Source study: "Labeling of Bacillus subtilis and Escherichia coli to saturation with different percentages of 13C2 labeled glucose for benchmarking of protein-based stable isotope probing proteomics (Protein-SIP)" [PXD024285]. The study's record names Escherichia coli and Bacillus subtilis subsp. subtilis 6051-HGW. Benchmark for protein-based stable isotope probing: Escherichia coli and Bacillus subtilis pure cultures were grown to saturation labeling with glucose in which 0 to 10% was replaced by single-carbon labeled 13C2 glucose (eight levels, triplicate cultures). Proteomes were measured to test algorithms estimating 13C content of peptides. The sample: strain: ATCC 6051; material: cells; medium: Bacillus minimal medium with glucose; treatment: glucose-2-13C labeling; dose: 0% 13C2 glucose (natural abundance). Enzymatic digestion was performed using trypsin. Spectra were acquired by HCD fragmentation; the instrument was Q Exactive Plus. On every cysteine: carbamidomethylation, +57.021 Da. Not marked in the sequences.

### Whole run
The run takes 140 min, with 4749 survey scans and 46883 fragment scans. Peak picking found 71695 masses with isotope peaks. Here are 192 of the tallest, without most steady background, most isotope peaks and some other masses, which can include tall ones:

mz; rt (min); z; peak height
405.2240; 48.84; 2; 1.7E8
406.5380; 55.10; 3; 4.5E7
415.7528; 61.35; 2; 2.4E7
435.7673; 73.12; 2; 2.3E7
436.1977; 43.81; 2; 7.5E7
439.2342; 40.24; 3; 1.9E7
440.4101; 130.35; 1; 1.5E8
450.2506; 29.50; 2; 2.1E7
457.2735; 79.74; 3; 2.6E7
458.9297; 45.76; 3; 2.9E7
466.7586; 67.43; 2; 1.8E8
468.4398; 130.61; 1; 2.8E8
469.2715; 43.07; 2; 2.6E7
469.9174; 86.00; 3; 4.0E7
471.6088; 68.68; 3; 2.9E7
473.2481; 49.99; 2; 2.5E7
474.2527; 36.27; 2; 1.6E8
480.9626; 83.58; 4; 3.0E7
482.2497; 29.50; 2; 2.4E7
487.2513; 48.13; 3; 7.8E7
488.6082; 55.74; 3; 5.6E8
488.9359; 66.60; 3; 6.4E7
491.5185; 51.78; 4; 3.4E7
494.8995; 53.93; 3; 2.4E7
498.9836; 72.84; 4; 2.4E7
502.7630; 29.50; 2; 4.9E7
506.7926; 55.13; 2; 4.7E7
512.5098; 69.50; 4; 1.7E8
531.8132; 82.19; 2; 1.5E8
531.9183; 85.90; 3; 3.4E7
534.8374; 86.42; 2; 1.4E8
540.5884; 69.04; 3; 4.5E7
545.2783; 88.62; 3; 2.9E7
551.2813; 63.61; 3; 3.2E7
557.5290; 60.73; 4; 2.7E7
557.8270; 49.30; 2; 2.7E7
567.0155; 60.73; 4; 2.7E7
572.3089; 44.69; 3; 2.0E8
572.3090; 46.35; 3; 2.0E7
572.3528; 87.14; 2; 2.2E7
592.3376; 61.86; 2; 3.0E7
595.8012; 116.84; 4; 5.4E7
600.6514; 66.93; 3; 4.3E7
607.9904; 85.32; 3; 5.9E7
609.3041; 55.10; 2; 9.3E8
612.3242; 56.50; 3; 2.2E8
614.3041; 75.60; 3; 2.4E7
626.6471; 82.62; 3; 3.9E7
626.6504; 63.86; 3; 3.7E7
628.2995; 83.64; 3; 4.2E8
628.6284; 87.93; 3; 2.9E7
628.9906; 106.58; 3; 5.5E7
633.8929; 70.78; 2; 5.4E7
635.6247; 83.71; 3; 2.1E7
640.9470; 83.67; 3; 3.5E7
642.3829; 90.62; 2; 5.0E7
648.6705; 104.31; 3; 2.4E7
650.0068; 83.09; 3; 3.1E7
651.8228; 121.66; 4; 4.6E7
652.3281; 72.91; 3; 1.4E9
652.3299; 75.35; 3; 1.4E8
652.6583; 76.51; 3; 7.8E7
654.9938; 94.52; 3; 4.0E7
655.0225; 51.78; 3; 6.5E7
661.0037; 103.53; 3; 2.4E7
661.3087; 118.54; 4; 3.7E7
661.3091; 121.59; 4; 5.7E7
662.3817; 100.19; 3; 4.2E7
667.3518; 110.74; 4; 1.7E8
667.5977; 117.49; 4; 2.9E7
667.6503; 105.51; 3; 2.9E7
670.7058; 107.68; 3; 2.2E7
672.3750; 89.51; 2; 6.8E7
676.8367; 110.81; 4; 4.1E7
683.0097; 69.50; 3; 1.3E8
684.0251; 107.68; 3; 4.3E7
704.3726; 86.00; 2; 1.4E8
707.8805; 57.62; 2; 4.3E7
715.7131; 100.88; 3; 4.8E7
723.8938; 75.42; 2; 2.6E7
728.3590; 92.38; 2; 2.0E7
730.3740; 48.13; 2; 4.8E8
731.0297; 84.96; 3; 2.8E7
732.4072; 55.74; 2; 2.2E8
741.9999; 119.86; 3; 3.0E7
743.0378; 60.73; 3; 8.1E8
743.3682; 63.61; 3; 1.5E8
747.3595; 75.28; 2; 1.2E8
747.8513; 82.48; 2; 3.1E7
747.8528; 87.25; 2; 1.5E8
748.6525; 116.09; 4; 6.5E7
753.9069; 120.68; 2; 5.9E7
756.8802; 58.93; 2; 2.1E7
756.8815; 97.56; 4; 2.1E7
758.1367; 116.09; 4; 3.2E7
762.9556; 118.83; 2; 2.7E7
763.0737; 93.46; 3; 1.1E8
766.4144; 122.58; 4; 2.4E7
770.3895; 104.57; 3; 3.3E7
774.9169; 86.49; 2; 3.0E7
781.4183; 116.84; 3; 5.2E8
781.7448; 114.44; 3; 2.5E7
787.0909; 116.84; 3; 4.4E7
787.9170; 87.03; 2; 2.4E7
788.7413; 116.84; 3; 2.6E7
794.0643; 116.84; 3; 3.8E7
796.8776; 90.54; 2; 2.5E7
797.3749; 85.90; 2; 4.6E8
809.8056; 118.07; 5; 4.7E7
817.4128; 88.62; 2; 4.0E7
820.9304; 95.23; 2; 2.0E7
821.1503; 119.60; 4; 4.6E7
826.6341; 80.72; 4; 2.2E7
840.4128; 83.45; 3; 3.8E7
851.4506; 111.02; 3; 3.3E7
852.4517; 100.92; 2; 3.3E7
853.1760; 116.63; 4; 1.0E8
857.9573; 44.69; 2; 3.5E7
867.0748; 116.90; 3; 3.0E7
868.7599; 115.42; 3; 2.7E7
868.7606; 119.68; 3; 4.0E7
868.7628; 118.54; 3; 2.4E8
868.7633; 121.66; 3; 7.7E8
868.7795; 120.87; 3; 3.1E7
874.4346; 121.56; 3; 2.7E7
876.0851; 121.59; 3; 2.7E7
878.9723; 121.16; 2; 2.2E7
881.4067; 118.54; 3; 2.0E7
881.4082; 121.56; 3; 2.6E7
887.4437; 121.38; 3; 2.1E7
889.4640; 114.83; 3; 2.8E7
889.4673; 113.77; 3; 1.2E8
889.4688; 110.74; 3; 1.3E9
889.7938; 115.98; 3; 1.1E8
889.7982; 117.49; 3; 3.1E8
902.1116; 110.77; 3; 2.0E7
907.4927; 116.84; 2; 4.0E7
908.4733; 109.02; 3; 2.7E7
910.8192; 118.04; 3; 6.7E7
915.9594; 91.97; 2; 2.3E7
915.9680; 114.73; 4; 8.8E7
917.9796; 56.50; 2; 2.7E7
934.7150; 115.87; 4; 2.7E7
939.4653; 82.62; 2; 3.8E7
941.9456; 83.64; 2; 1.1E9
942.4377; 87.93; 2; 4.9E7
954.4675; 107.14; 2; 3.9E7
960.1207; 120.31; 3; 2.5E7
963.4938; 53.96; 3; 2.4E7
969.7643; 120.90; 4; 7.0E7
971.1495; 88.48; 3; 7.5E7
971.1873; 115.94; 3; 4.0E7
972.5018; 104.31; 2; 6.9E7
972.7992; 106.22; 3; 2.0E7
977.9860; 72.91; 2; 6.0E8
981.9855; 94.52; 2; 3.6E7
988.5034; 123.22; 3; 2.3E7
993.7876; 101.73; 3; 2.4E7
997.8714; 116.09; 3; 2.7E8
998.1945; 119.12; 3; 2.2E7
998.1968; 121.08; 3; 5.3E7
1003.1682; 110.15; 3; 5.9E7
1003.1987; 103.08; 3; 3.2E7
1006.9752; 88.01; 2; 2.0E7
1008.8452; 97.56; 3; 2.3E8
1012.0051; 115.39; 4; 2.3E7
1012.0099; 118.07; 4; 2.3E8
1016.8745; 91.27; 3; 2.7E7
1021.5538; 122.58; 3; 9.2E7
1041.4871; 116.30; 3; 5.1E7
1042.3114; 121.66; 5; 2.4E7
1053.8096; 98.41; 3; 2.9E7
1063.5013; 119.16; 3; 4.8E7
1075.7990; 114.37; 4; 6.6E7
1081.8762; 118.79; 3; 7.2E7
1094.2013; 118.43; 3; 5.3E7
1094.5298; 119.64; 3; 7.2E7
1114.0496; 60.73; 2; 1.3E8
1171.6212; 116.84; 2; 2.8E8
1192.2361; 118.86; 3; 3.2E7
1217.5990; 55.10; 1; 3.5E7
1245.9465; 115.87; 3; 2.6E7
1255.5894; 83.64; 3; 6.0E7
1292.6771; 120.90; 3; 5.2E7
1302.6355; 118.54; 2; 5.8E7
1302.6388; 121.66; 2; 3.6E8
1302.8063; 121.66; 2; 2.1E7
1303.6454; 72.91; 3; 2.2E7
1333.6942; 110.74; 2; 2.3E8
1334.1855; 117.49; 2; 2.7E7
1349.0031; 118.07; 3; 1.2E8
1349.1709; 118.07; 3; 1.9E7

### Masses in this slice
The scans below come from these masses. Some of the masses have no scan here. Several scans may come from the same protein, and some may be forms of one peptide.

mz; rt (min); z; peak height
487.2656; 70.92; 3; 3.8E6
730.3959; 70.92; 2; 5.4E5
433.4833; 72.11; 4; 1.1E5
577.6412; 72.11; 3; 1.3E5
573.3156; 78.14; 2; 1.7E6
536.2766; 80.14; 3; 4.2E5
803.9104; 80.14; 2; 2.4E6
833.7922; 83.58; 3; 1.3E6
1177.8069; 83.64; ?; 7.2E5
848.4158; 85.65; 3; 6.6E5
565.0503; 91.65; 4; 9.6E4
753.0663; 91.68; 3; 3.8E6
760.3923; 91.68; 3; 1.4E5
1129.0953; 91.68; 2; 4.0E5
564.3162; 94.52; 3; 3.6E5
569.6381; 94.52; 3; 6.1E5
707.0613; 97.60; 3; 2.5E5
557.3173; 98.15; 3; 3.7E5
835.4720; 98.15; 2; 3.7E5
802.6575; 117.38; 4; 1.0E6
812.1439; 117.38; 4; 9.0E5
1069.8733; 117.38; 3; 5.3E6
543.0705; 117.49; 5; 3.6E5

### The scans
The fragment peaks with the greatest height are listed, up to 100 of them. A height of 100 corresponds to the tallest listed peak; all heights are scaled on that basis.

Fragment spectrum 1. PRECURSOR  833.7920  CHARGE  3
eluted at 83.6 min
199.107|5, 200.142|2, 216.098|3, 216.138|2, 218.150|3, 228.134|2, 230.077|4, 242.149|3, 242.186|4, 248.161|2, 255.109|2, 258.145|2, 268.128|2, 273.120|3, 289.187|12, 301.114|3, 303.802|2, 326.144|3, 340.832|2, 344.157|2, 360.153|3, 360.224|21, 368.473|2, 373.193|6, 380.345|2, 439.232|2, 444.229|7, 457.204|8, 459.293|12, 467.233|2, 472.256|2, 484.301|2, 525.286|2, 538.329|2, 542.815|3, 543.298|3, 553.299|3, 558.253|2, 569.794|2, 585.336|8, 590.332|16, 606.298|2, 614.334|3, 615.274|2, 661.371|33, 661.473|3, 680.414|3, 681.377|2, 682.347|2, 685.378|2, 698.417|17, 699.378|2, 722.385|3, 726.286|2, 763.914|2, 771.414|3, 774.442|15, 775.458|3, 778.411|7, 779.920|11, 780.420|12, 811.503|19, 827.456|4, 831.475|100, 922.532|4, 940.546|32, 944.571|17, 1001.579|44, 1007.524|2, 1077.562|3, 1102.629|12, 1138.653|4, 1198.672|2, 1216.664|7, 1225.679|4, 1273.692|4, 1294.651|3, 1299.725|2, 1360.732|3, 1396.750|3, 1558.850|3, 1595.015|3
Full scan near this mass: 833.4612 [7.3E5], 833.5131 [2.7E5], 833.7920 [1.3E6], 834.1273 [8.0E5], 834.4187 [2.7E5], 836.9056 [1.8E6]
Proposed sequence: LKAGNTIIEPTSGNTGIGLAMVAAAK isolated at M+1
Confidence: high, 90%
Ion assignments: 199.107 = internal PT, 216.098 = internal NT, 218.150 = y2, 228.134 = internal GIG, 242.149 = internal GLA, 242.186 = b2, 255.109 = internal GNT-18, 273.120 = internal GNT, 289.187 = y3, 344.157 = internal AGNT, 360.153 = internal TSGN, 360.224 = y4, 373.193 = internal GLAM, 457.204 = internal PTSGN, 459.293 = y5, 542.815 = y12-18(2+), 558.253 = internal PTSGNT, 585.336 = b6, 590.332 = y6, 661.371 = y7, 680.414 = b7-18, 698.417 = b7, 722.385 = y16-18(2+), 779.920 = y17(2+), 780.420 = y17(2+) iso1, 811.503 = b8, 827.456 = precursor-18(3+), 831.475 = y9, 922.532 = b9-18, 940.546 = b9, 1001.579 = y11, 1102.629 = y12, 1138.653 = b11, 1198.672 = y13-18, 1216.664 = y13, 1225.679 = b12, 1273.692 = y14, 1360.732 = y15, 1396.750 = b14

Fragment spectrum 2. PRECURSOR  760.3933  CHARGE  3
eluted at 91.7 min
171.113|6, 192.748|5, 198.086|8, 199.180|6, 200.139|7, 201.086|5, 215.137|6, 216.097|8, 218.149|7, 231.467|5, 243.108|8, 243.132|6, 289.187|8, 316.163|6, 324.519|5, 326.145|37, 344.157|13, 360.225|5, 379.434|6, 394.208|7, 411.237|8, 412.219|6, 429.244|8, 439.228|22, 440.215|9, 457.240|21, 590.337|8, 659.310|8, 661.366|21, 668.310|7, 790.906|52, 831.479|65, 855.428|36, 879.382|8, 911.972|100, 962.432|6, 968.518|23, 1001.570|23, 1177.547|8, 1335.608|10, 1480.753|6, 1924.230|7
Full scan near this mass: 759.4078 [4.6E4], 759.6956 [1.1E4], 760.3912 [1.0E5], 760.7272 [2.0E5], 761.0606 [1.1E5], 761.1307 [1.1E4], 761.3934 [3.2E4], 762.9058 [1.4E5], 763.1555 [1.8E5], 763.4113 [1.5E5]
Proposed sequence: AGNTIIEPTSGNTGIGLAMVAAAK and a sodium ion in place of a proton (+21.982 Da), position not fixed by the fragments
Confidence: high, 90%
Ion assignments: 171.113 = internal GI, 198.086 = internal NT-18, 200.139 = y2-18, 215.137 = internal TI, 216.097 = internal NT, 218.149 = y2, 243.108 = b3, 289.187 = y3, 316.163 = a4, 326.145 = b4-18, 344.157 = b4, 360.225 = y4, 429.244 = a5, 439.228 = b5-18, 440.215 = b5-17, 457.240 = b5, 590.337 = y6, 661.366 = y7, 831.479 = y9, 855.428 = y18(2+), 911.972 = y19(2+), 968.518 = y20(2+), 1001.570 = y11, 1177.547 = b12, 1335.608 = b14

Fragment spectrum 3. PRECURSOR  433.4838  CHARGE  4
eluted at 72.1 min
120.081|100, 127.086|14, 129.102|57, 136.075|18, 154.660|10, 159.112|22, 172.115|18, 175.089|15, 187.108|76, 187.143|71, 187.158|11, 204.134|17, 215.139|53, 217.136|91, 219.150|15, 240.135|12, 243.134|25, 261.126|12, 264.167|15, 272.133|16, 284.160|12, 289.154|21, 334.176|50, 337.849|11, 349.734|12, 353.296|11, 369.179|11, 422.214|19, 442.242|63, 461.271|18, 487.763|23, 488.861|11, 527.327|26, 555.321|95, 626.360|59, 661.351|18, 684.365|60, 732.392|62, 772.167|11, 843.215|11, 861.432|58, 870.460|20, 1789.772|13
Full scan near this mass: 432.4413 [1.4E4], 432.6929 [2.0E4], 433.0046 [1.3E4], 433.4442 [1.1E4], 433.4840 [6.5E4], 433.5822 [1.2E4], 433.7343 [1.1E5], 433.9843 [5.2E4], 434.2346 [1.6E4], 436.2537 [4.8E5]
Proposed sequence: DRIGLAMIEAAEKEGK
Confidence: very high, 99%
Ion assignments: 129.102 = y1-18, 187.108 = y2-17, 204.134 = y2, 272.133 = b2, 422.214 = y8-18(2+), 442.242 = b4, 461.271 = y4, 487.763 = y9(2+), 527.327 = a5, 555.321 = b5, 626.360 = b6, 661.351 = y6, 732.392 = y7, 861.432 = y8

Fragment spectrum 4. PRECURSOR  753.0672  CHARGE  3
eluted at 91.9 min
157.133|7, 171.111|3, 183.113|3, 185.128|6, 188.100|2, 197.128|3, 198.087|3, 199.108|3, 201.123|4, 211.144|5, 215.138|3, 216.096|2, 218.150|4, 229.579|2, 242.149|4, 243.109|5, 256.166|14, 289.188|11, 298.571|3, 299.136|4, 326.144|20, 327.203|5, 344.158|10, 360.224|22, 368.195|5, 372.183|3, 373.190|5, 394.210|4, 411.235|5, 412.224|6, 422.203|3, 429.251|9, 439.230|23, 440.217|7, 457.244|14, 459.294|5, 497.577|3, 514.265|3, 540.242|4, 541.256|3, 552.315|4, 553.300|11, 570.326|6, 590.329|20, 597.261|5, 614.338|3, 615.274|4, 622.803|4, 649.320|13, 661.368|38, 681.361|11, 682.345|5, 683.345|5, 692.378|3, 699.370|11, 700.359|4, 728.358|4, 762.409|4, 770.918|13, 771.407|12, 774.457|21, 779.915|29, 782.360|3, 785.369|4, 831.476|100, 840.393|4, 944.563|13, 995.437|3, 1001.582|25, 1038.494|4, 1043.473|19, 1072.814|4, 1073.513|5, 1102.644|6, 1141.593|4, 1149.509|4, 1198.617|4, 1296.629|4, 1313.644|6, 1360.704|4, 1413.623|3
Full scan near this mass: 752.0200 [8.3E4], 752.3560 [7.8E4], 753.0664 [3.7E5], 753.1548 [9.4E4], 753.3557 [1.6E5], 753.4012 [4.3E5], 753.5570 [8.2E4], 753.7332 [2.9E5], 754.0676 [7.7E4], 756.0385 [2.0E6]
Compared with scan 2, this peptide measures about 21.98 Da lighter. The peaks in common include that scan's b5, y2, y3, y4, y6, y7, y9 and y11. Shifted by that mass: scan 2's b14 to 1313.644.
Proposed sequence: AGNTIIEPTSGNTGIGLAMVAAAK
Confidence: very high, 99%
Ion assignments: 157.133 = internal LA-28, 171.111 = internal GI, 185.128 = internal LA, 197.128 = internal TI-18, 198.087 = internal NT-18, 199.108 = internal PT, 201.123 = y2-17, 215.138 = internal TI, 216.096 = internal NT, 218.150 = y2, 242.149 = internal GLA, 243.109 = b3, 289.188 = y3, 326.144 = b4-18, 344.158 = b4, 360.224 = y4, 373.190 = internal GLAM, 439.230 = b5-18, 440.217 = b5-17, 457.244 = b5, 459.294 = y5, 552.315 = b6-18, 553.300 = b6-17, 570.326 = b6, 590.329 = y6, 661.368 = y7, 681.361 = b7-18, 682.345 = b7-17, 699.370 = b7, 770.918 = y17-18(2+), 771.407 = y17-17(2+), 774.457 = y8, 779.915 = y17(2+), 831.476 = y9, 944.563 = y10, 1001.582 = y11, 1102.644 = y12, 1313.644 = b14

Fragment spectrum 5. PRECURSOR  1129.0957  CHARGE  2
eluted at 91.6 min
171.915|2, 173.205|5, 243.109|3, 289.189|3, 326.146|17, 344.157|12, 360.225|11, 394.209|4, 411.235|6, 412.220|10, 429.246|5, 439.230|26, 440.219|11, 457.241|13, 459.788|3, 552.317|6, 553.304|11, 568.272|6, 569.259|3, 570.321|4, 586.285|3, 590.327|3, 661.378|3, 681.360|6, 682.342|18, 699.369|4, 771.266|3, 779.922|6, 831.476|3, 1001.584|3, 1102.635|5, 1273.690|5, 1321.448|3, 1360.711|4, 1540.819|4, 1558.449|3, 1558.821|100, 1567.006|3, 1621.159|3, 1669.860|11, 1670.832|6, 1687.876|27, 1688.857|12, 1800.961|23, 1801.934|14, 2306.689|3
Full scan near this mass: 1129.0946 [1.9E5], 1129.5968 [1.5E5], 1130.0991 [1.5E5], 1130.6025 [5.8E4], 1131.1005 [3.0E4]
Same neutral mass as scan 4, at another charge and at about the same time. Shared peaks include scan 4's y3, y4, y6, y7, y9, y11, y12 and y17(2+).
Proposed sequence: AGNTIIEPTSGNTGIGLAMVAAAK
Confidence: very high, 99%
Ion assignments: 243.109 = b3, 289.189 = y3, 326.146 = b4-18, 344.157 = b4, 360.225 = y4, 429.246 = a5, 439.230 = b5-18, 440.219 = b5-17, 457.241 = b5, 552.317 = b6-18, 553.304 = b6-17, 570.321 = b6, 590.327 = y6, 661.378 = y7, 681.360 = b7-18, 682.342 = b7-17, 699.369 = b7, 779.922 = y17(2+), 831.476 = y9, 1001.584 = y11, 1102.635 = y12, 1273.690 = y14, 1360.711 = y15, 1540.819 = y17-18, 1558.821 = y17, 1669.860 = y18-18, 1670.832 = y18-17, 1687.876 = y18, 1800.961 = y19

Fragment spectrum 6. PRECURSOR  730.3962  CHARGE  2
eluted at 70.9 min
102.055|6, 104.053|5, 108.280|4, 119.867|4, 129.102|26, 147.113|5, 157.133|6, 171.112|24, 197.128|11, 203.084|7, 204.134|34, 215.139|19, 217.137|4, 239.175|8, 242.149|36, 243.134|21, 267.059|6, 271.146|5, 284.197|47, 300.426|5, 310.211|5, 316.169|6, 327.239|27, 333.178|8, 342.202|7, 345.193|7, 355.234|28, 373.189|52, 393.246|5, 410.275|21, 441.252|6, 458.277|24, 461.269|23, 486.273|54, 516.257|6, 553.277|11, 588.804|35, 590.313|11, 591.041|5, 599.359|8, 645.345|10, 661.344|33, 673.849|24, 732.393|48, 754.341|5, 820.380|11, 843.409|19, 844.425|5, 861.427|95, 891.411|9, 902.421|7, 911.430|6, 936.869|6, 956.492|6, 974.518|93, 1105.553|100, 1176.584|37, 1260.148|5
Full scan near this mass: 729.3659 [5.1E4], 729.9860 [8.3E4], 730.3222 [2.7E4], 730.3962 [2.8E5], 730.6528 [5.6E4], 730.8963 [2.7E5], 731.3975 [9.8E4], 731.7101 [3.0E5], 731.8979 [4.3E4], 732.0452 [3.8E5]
Against scan 3, the neutral mass is about 271.13 Da lighter. Recurring here: scan 3's y2, y4, y6, y7 and y8. Shifted by that mass: that scan's b4 to 171.112 (b2 here), b5 to 284.197 (b3 here), b6 to 355.234 (b4 here).
Proposed sequence: IGLAMIEAAEKEGK
Confidence: very high, 99%
Ion assignments: 102.055 = immonium E, 104.053 = immonium M, 129.102 = y1-18, 147.113 = y1, 171.112 = b2, 203.084 = internal AM, 204.134 = y2, 215.139 = internal IE-28, 242.149 = internal GLA, 243.134 = internal IE, 284.197 = b3, 316.169 = internal LAM, 327.239 = a4, 333.178 = y3, 355.234 = b4, 373.189 = internal GLAM, 458.277 = a5, 461.269 = y4, 486.273 = b5, 553.277 = y10(2+), 588.804 = y11(2+), 590.313 = y5, 599.359 = b6, 645.345 = y12(2+), 661.344 = y6, 673.849 = y13(2+), 732.393 = y7, 843.409 = y8-18, 861.427 = y8, 956.492 = y9-18, 974.518 = y9, 1105.553 = y10, 1176.584 = y11

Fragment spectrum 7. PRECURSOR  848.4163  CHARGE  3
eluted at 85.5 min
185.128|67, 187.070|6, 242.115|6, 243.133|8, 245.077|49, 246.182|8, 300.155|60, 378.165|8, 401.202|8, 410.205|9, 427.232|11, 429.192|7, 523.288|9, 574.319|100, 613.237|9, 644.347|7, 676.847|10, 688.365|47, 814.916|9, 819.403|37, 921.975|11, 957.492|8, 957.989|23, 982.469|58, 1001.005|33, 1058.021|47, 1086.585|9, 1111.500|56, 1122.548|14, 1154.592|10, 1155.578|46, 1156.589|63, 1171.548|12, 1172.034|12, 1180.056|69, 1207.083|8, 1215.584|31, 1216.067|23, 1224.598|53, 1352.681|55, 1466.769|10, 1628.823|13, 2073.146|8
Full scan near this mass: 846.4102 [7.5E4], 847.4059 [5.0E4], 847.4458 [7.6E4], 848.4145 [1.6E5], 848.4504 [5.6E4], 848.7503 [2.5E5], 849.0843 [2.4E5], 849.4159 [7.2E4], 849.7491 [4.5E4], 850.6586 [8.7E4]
Proposed sequence: LADENSADVYLKLEYMNPGSSVK
Confidence: very high, 99%
Ion assignments: 185.128 = b2, 187.070 = internal AD, 242.115 = internal PGS, 243.133 = internal LE, 245.077 = internal DE, 246.182 = y2, 300.155 = b3, 378.165 = internal DVY, 401.202 = y8-18(2+), 410.205 = y8(2+), 429.192 = b4, 574.319 = y6, 613.237 = b6-17, 676.847 = y12(2+), 688.365 = y7, 814.916 = y14(2+), 819.403 = y8, 921.975 = y16(2+), 957.492 = y17(2+), 982.469 = y9, 1001.005 = y18(2+), 1058.021 = y19(2+), 1111.500 = y10, 1122.548 = y20(2+), 1171.548 = y21-17(2+), 1180.056 = y21(2+), 1207.083 = y22-17(2+), 1215.584 = y22(2+), 1224.598 = y11, 1352.681 = y12, 1628.823 = y14

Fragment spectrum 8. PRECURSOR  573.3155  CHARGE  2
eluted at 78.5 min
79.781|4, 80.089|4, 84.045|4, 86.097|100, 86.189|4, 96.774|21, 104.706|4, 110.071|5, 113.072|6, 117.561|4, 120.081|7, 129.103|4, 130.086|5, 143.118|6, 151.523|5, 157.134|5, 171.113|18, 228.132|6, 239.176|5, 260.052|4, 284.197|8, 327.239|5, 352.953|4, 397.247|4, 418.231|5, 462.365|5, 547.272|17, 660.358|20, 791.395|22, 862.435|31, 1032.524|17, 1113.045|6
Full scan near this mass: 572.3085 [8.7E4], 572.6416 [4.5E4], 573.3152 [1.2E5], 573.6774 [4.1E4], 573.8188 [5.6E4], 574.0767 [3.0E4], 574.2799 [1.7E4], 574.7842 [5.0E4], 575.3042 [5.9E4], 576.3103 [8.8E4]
Relative to scan 6, this peptide measures about 314.16 Da lighter. Shared peaks include scan 6's b2 and b3. Moved by the same mass: scan 6's y7 to 418.231 (y4 here), y8 to 547.272 (y5 here), y9 to 660.358 (y6 here), y10 to 791.395 (y7 here), y11 to 862.435 (y8 here).
Proposed sequence: IGLAMIEAAEK
Confidence: very high, 99%
Ion assignments: 84.045 = immonium E-18, 86.097 = immonium L/I, 129.103 = y1-18, 130.086 = y1-17, 143.118 = a2, 171.113 = b2, 284.197 = b3, 418.231 = y4, 547.272 = y5, 660.358 = y6, 791.395 = y7, 862.435 = y8

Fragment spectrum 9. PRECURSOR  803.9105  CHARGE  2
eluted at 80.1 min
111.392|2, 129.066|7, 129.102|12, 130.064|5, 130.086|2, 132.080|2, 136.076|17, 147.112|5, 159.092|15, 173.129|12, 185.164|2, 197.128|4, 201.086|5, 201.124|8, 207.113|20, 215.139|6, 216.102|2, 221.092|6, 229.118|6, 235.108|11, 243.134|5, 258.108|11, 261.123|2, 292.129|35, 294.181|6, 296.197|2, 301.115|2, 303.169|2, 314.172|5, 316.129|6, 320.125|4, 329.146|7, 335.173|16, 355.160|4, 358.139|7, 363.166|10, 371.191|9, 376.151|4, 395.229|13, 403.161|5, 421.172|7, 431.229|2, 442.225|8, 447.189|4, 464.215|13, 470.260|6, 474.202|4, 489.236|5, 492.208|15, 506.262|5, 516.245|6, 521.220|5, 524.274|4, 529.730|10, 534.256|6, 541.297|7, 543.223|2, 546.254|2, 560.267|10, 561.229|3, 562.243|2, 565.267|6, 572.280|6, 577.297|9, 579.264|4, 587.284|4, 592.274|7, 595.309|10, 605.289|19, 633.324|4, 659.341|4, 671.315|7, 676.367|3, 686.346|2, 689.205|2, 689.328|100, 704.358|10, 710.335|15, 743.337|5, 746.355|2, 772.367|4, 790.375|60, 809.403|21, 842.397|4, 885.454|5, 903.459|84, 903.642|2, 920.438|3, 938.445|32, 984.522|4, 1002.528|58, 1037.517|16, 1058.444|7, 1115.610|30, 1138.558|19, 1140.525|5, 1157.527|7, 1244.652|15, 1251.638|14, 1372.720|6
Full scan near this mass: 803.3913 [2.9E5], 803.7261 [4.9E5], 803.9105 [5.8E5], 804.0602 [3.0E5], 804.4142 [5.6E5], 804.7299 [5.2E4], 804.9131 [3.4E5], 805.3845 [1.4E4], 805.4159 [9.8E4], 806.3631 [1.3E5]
Proposed sequence: AYGAELVLTPGAEGMK
Confidence: very high, 99%
Ion assignments: 129.066 = internal GA, 129.102 = y1-18, 130.086 = y1-17, 136.076 = immonium Y, 147.112 = y1, 197.128 = internal LT-18, 201.086 = internal AE, 207.113 = a2, 215.139 = internal LT, 221.092 = internal YG, 235.108 = b2, 243.134 = internal EL, 258.108 = internal GAE, 292.129 = b3, 314.172 = internal AEL, 335.173 = y3, 355.160 = internal PGAE, 363.166 = b4, 371.191 = internal GAEL, 421.172 = internal YGAE, 447.189 = y4-17, 464.215 = y4, 474.202 = b5-18, 492.208 = b5, 543.223 = internal PGAEGM, 577.297 = a6, 587.284 = b6-18, 592.274 = y6, 605.289 = b6, 671.315 = y7-18, 676.367 = a7, 686.346 = b7-18, 689.328 = y7, 704.358 = b7, 772.367 = y8-18, 790.375 = y8, 885.454 = y9-18, 903.459 = y9, 984.522 = y10-18, 1002.528 = y10, 1115.610 = y11, 1244.652 = y12, 1372.720 = y14
Probable second peptide in the scan: WEKQEGNEGVLTVEVDAETFK (3+, m/z 803.39): 294.181 = y2, 316.129 = b2, 395.229 = y3, 524.274 = y4, 572.280 = b4, 595.309 = y5, 710.335 = y6, 809.403 = y7, 938.445 = y8, 1037.517 = y9, 1138.558 = y10, 1157.527 = b10, 1251.638 = y11

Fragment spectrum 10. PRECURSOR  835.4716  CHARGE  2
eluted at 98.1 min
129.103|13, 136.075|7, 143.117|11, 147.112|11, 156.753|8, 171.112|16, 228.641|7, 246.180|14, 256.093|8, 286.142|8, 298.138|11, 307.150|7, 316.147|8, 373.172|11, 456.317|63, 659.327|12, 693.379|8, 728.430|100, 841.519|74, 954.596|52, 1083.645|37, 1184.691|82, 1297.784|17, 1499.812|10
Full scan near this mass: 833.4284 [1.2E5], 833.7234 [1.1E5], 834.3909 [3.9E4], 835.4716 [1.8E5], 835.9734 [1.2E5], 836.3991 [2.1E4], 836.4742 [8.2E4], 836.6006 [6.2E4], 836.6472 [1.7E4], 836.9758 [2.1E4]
Proposed sequence: VAN(deam)SITELIGNTPIVK
Confidence: very high, 99%
Ion assignments: 129.103 = y1-18, 143.117 = a2, 147.112 = y1, 171.112 = b2, 246.180 = y2, 286.142 = b3, 373.172 = b4, 456.317 = y4, 728.430 = y7, 841.519 = y8, 954.596 = y9, 1083.645 = y10, 1184.691 = y11, 1297.784 = y12, 1499.812 = y14

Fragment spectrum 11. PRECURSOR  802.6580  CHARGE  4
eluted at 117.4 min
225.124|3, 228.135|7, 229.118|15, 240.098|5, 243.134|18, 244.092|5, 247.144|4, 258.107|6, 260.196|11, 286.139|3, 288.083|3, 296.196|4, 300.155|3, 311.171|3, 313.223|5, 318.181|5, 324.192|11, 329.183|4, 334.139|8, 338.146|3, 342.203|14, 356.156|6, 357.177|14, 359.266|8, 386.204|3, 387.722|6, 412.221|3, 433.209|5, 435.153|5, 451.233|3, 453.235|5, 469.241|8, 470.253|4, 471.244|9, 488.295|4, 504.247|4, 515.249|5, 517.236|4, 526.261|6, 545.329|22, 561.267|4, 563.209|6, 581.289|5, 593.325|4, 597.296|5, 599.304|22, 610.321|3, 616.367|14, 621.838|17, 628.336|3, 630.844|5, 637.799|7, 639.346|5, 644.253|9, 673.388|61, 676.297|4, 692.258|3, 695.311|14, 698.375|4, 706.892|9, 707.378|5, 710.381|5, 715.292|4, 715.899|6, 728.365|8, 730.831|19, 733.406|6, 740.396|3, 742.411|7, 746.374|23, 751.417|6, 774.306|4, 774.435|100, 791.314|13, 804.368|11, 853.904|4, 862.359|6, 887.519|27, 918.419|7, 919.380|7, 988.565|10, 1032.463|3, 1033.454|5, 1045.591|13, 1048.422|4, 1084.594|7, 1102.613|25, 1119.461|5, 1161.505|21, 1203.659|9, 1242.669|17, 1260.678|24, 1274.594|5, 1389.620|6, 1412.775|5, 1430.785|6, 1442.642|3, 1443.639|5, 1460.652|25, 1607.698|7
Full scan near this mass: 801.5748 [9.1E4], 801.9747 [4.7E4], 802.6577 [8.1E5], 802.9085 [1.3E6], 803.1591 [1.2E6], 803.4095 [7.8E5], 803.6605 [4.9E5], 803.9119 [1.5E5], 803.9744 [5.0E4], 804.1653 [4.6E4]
Proposed sequence: EIVEQFGDDQLDAFVAGIGTGGTITGAGEVLK
Confidence: very high, 99%
Ion assignments: 225.124 = b2-18, 228.135 = internal VAG, 229.118 = internal VE, 240.098 = internal EQ-18, 243.134 = b2, 244.092 = internal DQ, 247.144 = internal FV, 258.107 = internal EQ, 260.196 = y2, 286.139 = internal GEV, 288.083 = internal GDD, 300.155 = internal LDA, 318.181 = internal AFV, 324.192 = b3-18, 329.183 = internal GIGT, 334.139 = internal DAF, 342.203 = b3, 357.177 = internal VEQ, 359.266 = y3, 387.722 = y8(2+), 433.209 = internal DAFV, 435.153 = internal FGDD, 453.235 = b4-18, 471.244 = b4, 504.247 = internal VEQF, 545.329 = y5, 581.289 = b5-18, 593.325 = y13-18(2+), 599.304 = b5, 616.367 = y6, 621.838 = y14-18(2+), 630.844 = y14(2+), 673.388 = y7, 706.892 = y16-18(2+), 707.378 = y16-17(2+), 715.899 = y16(2+), 728.365 = b6-18, 742.411 = y17-18(2+), 746.374 = b6, 751.417 = y17(2+), 774.435 = y8, 887.519 = y9, 918.419 = b8, 988.565 = y10, 1033.454 = b9, 1045.591 = y11, 1084.594 = y12-18, 1102.613 = y12, 1161.505 = b10, 1203.659 = y13, 1242.669 = y14-18, 1260.678 = y14, 1274.594 = b11, 1389.620 = b12, 1412.775 = y16-18, 1430.785 = y16, 1442.642 = b13-18, 1443.639 = b13-17, 1460.652 = b13

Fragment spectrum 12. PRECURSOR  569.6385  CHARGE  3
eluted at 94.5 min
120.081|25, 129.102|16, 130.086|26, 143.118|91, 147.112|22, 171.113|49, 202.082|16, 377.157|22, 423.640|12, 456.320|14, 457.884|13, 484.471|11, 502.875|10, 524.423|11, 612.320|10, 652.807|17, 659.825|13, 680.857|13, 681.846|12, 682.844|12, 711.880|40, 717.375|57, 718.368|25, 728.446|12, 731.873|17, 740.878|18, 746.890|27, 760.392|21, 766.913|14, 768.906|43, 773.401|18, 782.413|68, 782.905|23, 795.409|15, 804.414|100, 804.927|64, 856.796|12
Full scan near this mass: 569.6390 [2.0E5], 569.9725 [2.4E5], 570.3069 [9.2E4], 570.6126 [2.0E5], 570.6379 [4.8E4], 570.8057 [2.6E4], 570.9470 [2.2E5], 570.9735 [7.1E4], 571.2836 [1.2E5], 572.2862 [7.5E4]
Proposed sequence: VANSITELIGNTPIVK with a calcium ion in place of two protons (+37.947 Da); the site is not settled
Confidence: low, 40%
Ion assignments: 129.102 = y1-18, 130.086 = y1-17, 143.118 = a2, 147.112 = y1, 171.113 = b2, 202.082 = internal NS, 456.320 = y4, 711.880 = y13(2+), 760.392 = y14-17(2+), 768.906 = y14(2+), 795.409 = y15-18(2+), 804.414 = y15(2+)

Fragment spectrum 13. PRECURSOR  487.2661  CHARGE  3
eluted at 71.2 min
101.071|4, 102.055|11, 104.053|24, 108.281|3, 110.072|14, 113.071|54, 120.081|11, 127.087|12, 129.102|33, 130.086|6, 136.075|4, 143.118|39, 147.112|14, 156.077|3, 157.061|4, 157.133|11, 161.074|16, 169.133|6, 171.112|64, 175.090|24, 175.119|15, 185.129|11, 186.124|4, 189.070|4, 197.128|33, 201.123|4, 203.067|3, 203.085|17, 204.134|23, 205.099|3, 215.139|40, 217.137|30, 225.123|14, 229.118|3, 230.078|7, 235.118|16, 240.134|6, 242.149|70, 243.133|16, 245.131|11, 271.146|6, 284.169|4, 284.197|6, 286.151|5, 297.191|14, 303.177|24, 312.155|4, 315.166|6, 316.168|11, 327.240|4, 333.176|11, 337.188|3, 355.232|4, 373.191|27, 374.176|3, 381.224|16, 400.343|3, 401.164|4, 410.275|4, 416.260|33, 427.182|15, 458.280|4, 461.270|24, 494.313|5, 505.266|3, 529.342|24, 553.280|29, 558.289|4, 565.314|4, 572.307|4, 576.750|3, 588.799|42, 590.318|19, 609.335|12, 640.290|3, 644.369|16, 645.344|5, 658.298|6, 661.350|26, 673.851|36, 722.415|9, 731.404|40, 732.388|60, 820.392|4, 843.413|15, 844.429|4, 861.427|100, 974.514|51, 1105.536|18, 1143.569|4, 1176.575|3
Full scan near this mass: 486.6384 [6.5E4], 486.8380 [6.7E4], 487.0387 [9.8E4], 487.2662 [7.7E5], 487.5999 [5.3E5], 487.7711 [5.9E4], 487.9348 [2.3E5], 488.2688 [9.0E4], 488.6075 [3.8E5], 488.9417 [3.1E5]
Same neutral mass as scan 6, in a different charge state and at about the same time. The peaks in common include that scan's y6, y7, y8, y9, y10(2+), y11(2+), y12(2+) and y13(2+).
Proposed sequence: IGLAMIEAAEKEGK
Confidence: very high, 99%
Ion assignments: 102.055 = immonium E, 104.053 = immonium M, 129.102 = y1-18, 130.086 = y1-17, 143.118 = a2, 147.112 = y1, 157.133 = internal LA-28, 171.112 = b2, 175.090 = internal AM-28, 185.129 = internal LA, 186.124 = y2-18, 203.085 = internal AM, 204.134 = y2, 215.139 = internal IE-28, 217.137 = internal MI-28, 225.123 = internal IE-18, 242.149 = internal GLA, 243.133 = internal IE, 245.131 = internal MI, 284.197 = b3, 315.166 = y3-18, 316.168 = internal LAM, 327.240 = a4, 333.176 = y3, 355.232 = b4, 373.191 = internal GLAM, 374.176 = internal MIE, 401.164 = internal EAAE, 461.270 = y4, 553.280 = y10(2+), 572.307 = y5-18, 588.799 = y11(2+), 590.318 = y5, 645.344 = y12(2+), 661.350 = y6, 673.851 = y13(2+), 732.388 = y7, 843.413 = y8-18, 861.427 = y8, 974.514 = y9

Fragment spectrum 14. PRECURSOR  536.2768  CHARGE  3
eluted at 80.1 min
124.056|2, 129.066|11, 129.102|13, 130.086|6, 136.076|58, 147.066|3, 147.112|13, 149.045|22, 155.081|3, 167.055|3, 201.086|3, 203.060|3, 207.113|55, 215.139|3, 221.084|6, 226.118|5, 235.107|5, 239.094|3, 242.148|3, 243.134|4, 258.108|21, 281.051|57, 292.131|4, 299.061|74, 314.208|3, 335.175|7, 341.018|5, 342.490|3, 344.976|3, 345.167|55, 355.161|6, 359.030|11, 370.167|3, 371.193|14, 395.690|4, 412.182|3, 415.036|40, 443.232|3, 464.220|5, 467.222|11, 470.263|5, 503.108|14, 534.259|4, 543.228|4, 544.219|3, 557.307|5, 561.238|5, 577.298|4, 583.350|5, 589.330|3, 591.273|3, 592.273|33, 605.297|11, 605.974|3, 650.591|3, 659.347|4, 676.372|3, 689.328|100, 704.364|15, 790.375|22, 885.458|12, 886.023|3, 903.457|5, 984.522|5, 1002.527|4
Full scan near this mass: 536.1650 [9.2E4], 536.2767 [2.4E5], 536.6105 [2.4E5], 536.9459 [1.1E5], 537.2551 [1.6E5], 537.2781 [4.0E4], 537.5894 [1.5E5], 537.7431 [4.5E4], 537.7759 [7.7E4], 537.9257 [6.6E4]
Same neutral mass as scan 9, at another charge and at about the same time. The peaks in common include scan 9's y1, y3, y4, y6, y7, y8, y9 and y10.
Proposed sequence: AYGAELVLTPGAEGMK
Confidence: very high, 99%
Ion assignments: 129.066 = internal GA, 129.102 = y1-18, 130.086 = y1-17, 136.076 = immonium Y, 147.112 = y1, 155.081 = internal PG, 201.086 = internal AE, 207.113 = a2, 215.139 = internal LT, 226.118 = internal PGA, 235.107 = b2, 243.134 = internal EL, 258.108 = internal GAE, 292.131 = b3, 314.208 = internal VLT, 335.175 = y3, 345.167 = y7(2+), 355.161 = internal PGAE, 371.193 = internal GAEL, 395.690 = y8(2+), 412.182 = internal PGAEG, 443.232 = y9-18(2+), 464.220 = y4, 577.298 = a6, 592.273 = y6, 605.297 = b6, 689.328 = y7, 704.364 = b7, 790.375 = y8, 885.458 = y9-18, 903.457 = y9, 984.522 = y10-18, 1002.527 = y10

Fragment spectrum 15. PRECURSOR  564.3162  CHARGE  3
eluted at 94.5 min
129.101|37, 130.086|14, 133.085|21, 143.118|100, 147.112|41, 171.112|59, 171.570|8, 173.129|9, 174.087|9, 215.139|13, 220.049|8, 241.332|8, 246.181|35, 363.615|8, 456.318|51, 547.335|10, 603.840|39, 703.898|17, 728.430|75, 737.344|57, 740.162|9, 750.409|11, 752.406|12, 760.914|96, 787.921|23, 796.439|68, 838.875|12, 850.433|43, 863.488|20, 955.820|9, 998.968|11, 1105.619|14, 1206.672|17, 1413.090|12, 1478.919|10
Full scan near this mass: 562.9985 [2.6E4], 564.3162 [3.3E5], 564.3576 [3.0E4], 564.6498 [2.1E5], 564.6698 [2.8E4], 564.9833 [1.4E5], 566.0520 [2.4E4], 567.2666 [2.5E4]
Relative to scan 10, the neutral mass is about 21.00 Da heavier. The peaks in common include that scan's b2, y1, y2, y4 and y7.
Proposed sequence: VANSITELIGNTPIVK, carrying a sodium ion in place of a proton (+21.982 Da) at an undetermined site
Confidence: high, 90%
Ion assignments: 129.101 = y1-18, 130.086 = y1-17, 143.118 = a2, 147.112 = y1, 171.112 = b2, 215.139 = internal IT, 246.181 = y2, 456.318 = y4, 603.840 = y11(2+), 703.898 = y13(2+), 728.430 = y7, 737.344 = b7, 752.406 = y14-17(2+), 760.914 = y14(2+), 787.921 = y15-17(2+), 796.439 = y15(2+), 850.433 = b8, 1105.619 = y10, 1206.672 = y11

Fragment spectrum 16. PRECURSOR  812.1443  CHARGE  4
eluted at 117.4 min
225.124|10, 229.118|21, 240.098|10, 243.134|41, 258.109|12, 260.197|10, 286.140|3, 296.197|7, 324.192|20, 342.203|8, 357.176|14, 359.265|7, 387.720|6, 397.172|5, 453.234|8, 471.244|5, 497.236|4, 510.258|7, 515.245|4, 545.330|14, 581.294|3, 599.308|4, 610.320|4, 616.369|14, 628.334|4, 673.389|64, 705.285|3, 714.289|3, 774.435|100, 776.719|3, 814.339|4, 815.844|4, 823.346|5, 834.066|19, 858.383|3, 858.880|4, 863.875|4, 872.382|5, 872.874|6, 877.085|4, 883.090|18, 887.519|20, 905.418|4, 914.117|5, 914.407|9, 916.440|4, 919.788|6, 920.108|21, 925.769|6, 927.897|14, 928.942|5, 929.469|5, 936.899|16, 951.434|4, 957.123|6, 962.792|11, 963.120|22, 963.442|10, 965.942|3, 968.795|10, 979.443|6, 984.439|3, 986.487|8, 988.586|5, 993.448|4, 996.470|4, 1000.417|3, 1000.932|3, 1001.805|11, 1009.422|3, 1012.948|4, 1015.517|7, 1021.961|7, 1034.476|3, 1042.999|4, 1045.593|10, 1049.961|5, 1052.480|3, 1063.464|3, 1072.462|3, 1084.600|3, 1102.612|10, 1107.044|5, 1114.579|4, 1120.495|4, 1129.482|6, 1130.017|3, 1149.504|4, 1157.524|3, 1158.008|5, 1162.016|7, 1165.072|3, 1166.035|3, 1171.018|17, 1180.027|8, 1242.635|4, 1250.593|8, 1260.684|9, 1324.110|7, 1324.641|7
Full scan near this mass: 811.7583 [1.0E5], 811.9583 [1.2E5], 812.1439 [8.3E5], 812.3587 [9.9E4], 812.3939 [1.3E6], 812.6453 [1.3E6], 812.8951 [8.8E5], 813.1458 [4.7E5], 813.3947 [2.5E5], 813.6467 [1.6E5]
Relative to scan 11, this peptide measures about 37.95 Da heavier. Recurring here: scan 11's y6, y7, y8, y8(2+), y9, y11, y12 and y14.
Proposed sequence: EIVEQFGDDQLDAFVAGIGTGGTITGAGEVLK plus a calcium ion in place of two protons (+37.947 Da), site not determined
Confidence: high, 90%
Ion assignments: 225.124 = b2-18, 229.118 = internal VE, 240.098 = internal EQ-18, 243.134 = b2, 258.109 = internal EQ, 260.197 = y2, 286.140 = internal GEV, 324.192 = b3-18, 342.203 = b3, 357.176 = internal VEQ, 359.265 = y3, 387.720 = y8(2+), 453.234 = b4-18, 471.244 = b4, 545.330 = y5, 581.294 = b5-18, 599.308 = b5, 616.369 = y6, 673.389 = y7, 774.435 = y8, 887.519 = y9, 986.487 = y21(2+), 1045.593 = y11, 1084.600 = y12-18, 1102.612 = y12, 1250.593 = y26(2+), 1260.684 = y14

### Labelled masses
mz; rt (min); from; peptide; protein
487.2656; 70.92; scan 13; IGLAMIEAAEKEGK; cysK
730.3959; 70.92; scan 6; IGLAMIEAAEKEGK; cysK
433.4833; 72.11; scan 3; DRIGLAMIEAAEKEGK; cysK
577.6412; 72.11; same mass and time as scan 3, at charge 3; DRIGLAMIEAAEKEGK; cysK
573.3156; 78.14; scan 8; IGLAMIEAAEK; cysK
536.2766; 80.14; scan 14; AYGAELVLTPGAEGMK; cysK
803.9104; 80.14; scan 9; AYGAELVLTPGAEGMK; cysK
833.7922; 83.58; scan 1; LKAGNTIIEPTSGNTGIGLAMVAAAK isolated at M+1; -
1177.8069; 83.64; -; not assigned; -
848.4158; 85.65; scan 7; LADENSADVYLKLEYMNPGSSVK; cysK
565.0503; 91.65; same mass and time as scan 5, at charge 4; AGNTIIEPTSGNTGIGLAMVAAAK; cysK
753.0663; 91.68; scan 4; AGNTIIEPTSGNTGIGLAMVAAAK; cysK
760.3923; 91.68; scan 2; AGNTIIEPTSGNTGIGLAMVAAAK and a sodium ion in place of a proton (+21.982 Da), position not fixed by the fragments; cysK
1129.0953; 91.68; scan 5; AGNTIIEPTSGNTGIGLAMVAAAK; cysK
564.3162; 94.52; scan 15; VANSITELIGNTPIVK + a sodium ion in place of a proton (+21.982 Da) (site open); cysK
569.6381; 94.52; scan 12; VANSITELIGNTPIVK with a calcium ion in place of two protons (+37.947 Da) (unlocalised) (only a guess); cysK, if the peptide is right
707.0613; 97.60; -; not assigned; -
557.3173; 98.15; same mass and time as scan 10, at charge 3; VAN(deam)SITELIGNTPIVK; cysK
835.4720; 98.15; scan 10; VAN(deam)SITELIGNTPIVK; cysK
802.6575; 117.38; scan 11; EIVEQFGDDQLDAFVAGIGTGGTITGAGEVLK; cysK
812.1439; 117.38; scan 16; EIVEQFGDDQLDAFVAGIGTGGTITGAGEVLK and a calcium ion in place of two protons (+37.947 Da), position not fixed by the fragments; cysK
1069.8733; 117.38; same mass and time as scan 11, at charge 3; EIVEQFGDDQLDAFVAGIGTGGTITGAGEVLK; cysK
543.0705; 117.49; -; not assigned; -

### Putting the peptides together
- Scans 2, 3, 4, 5, 6, 7, 8, 9, 10, 11, 13, 14, 15 and 16: 8 peptides of Cysteine synthase (cysK, P37887). These scans cover residues 4-19, 23-61, 64-87, 109-124 and 161-192 of its 308 residues. Scan 12 may belong here too.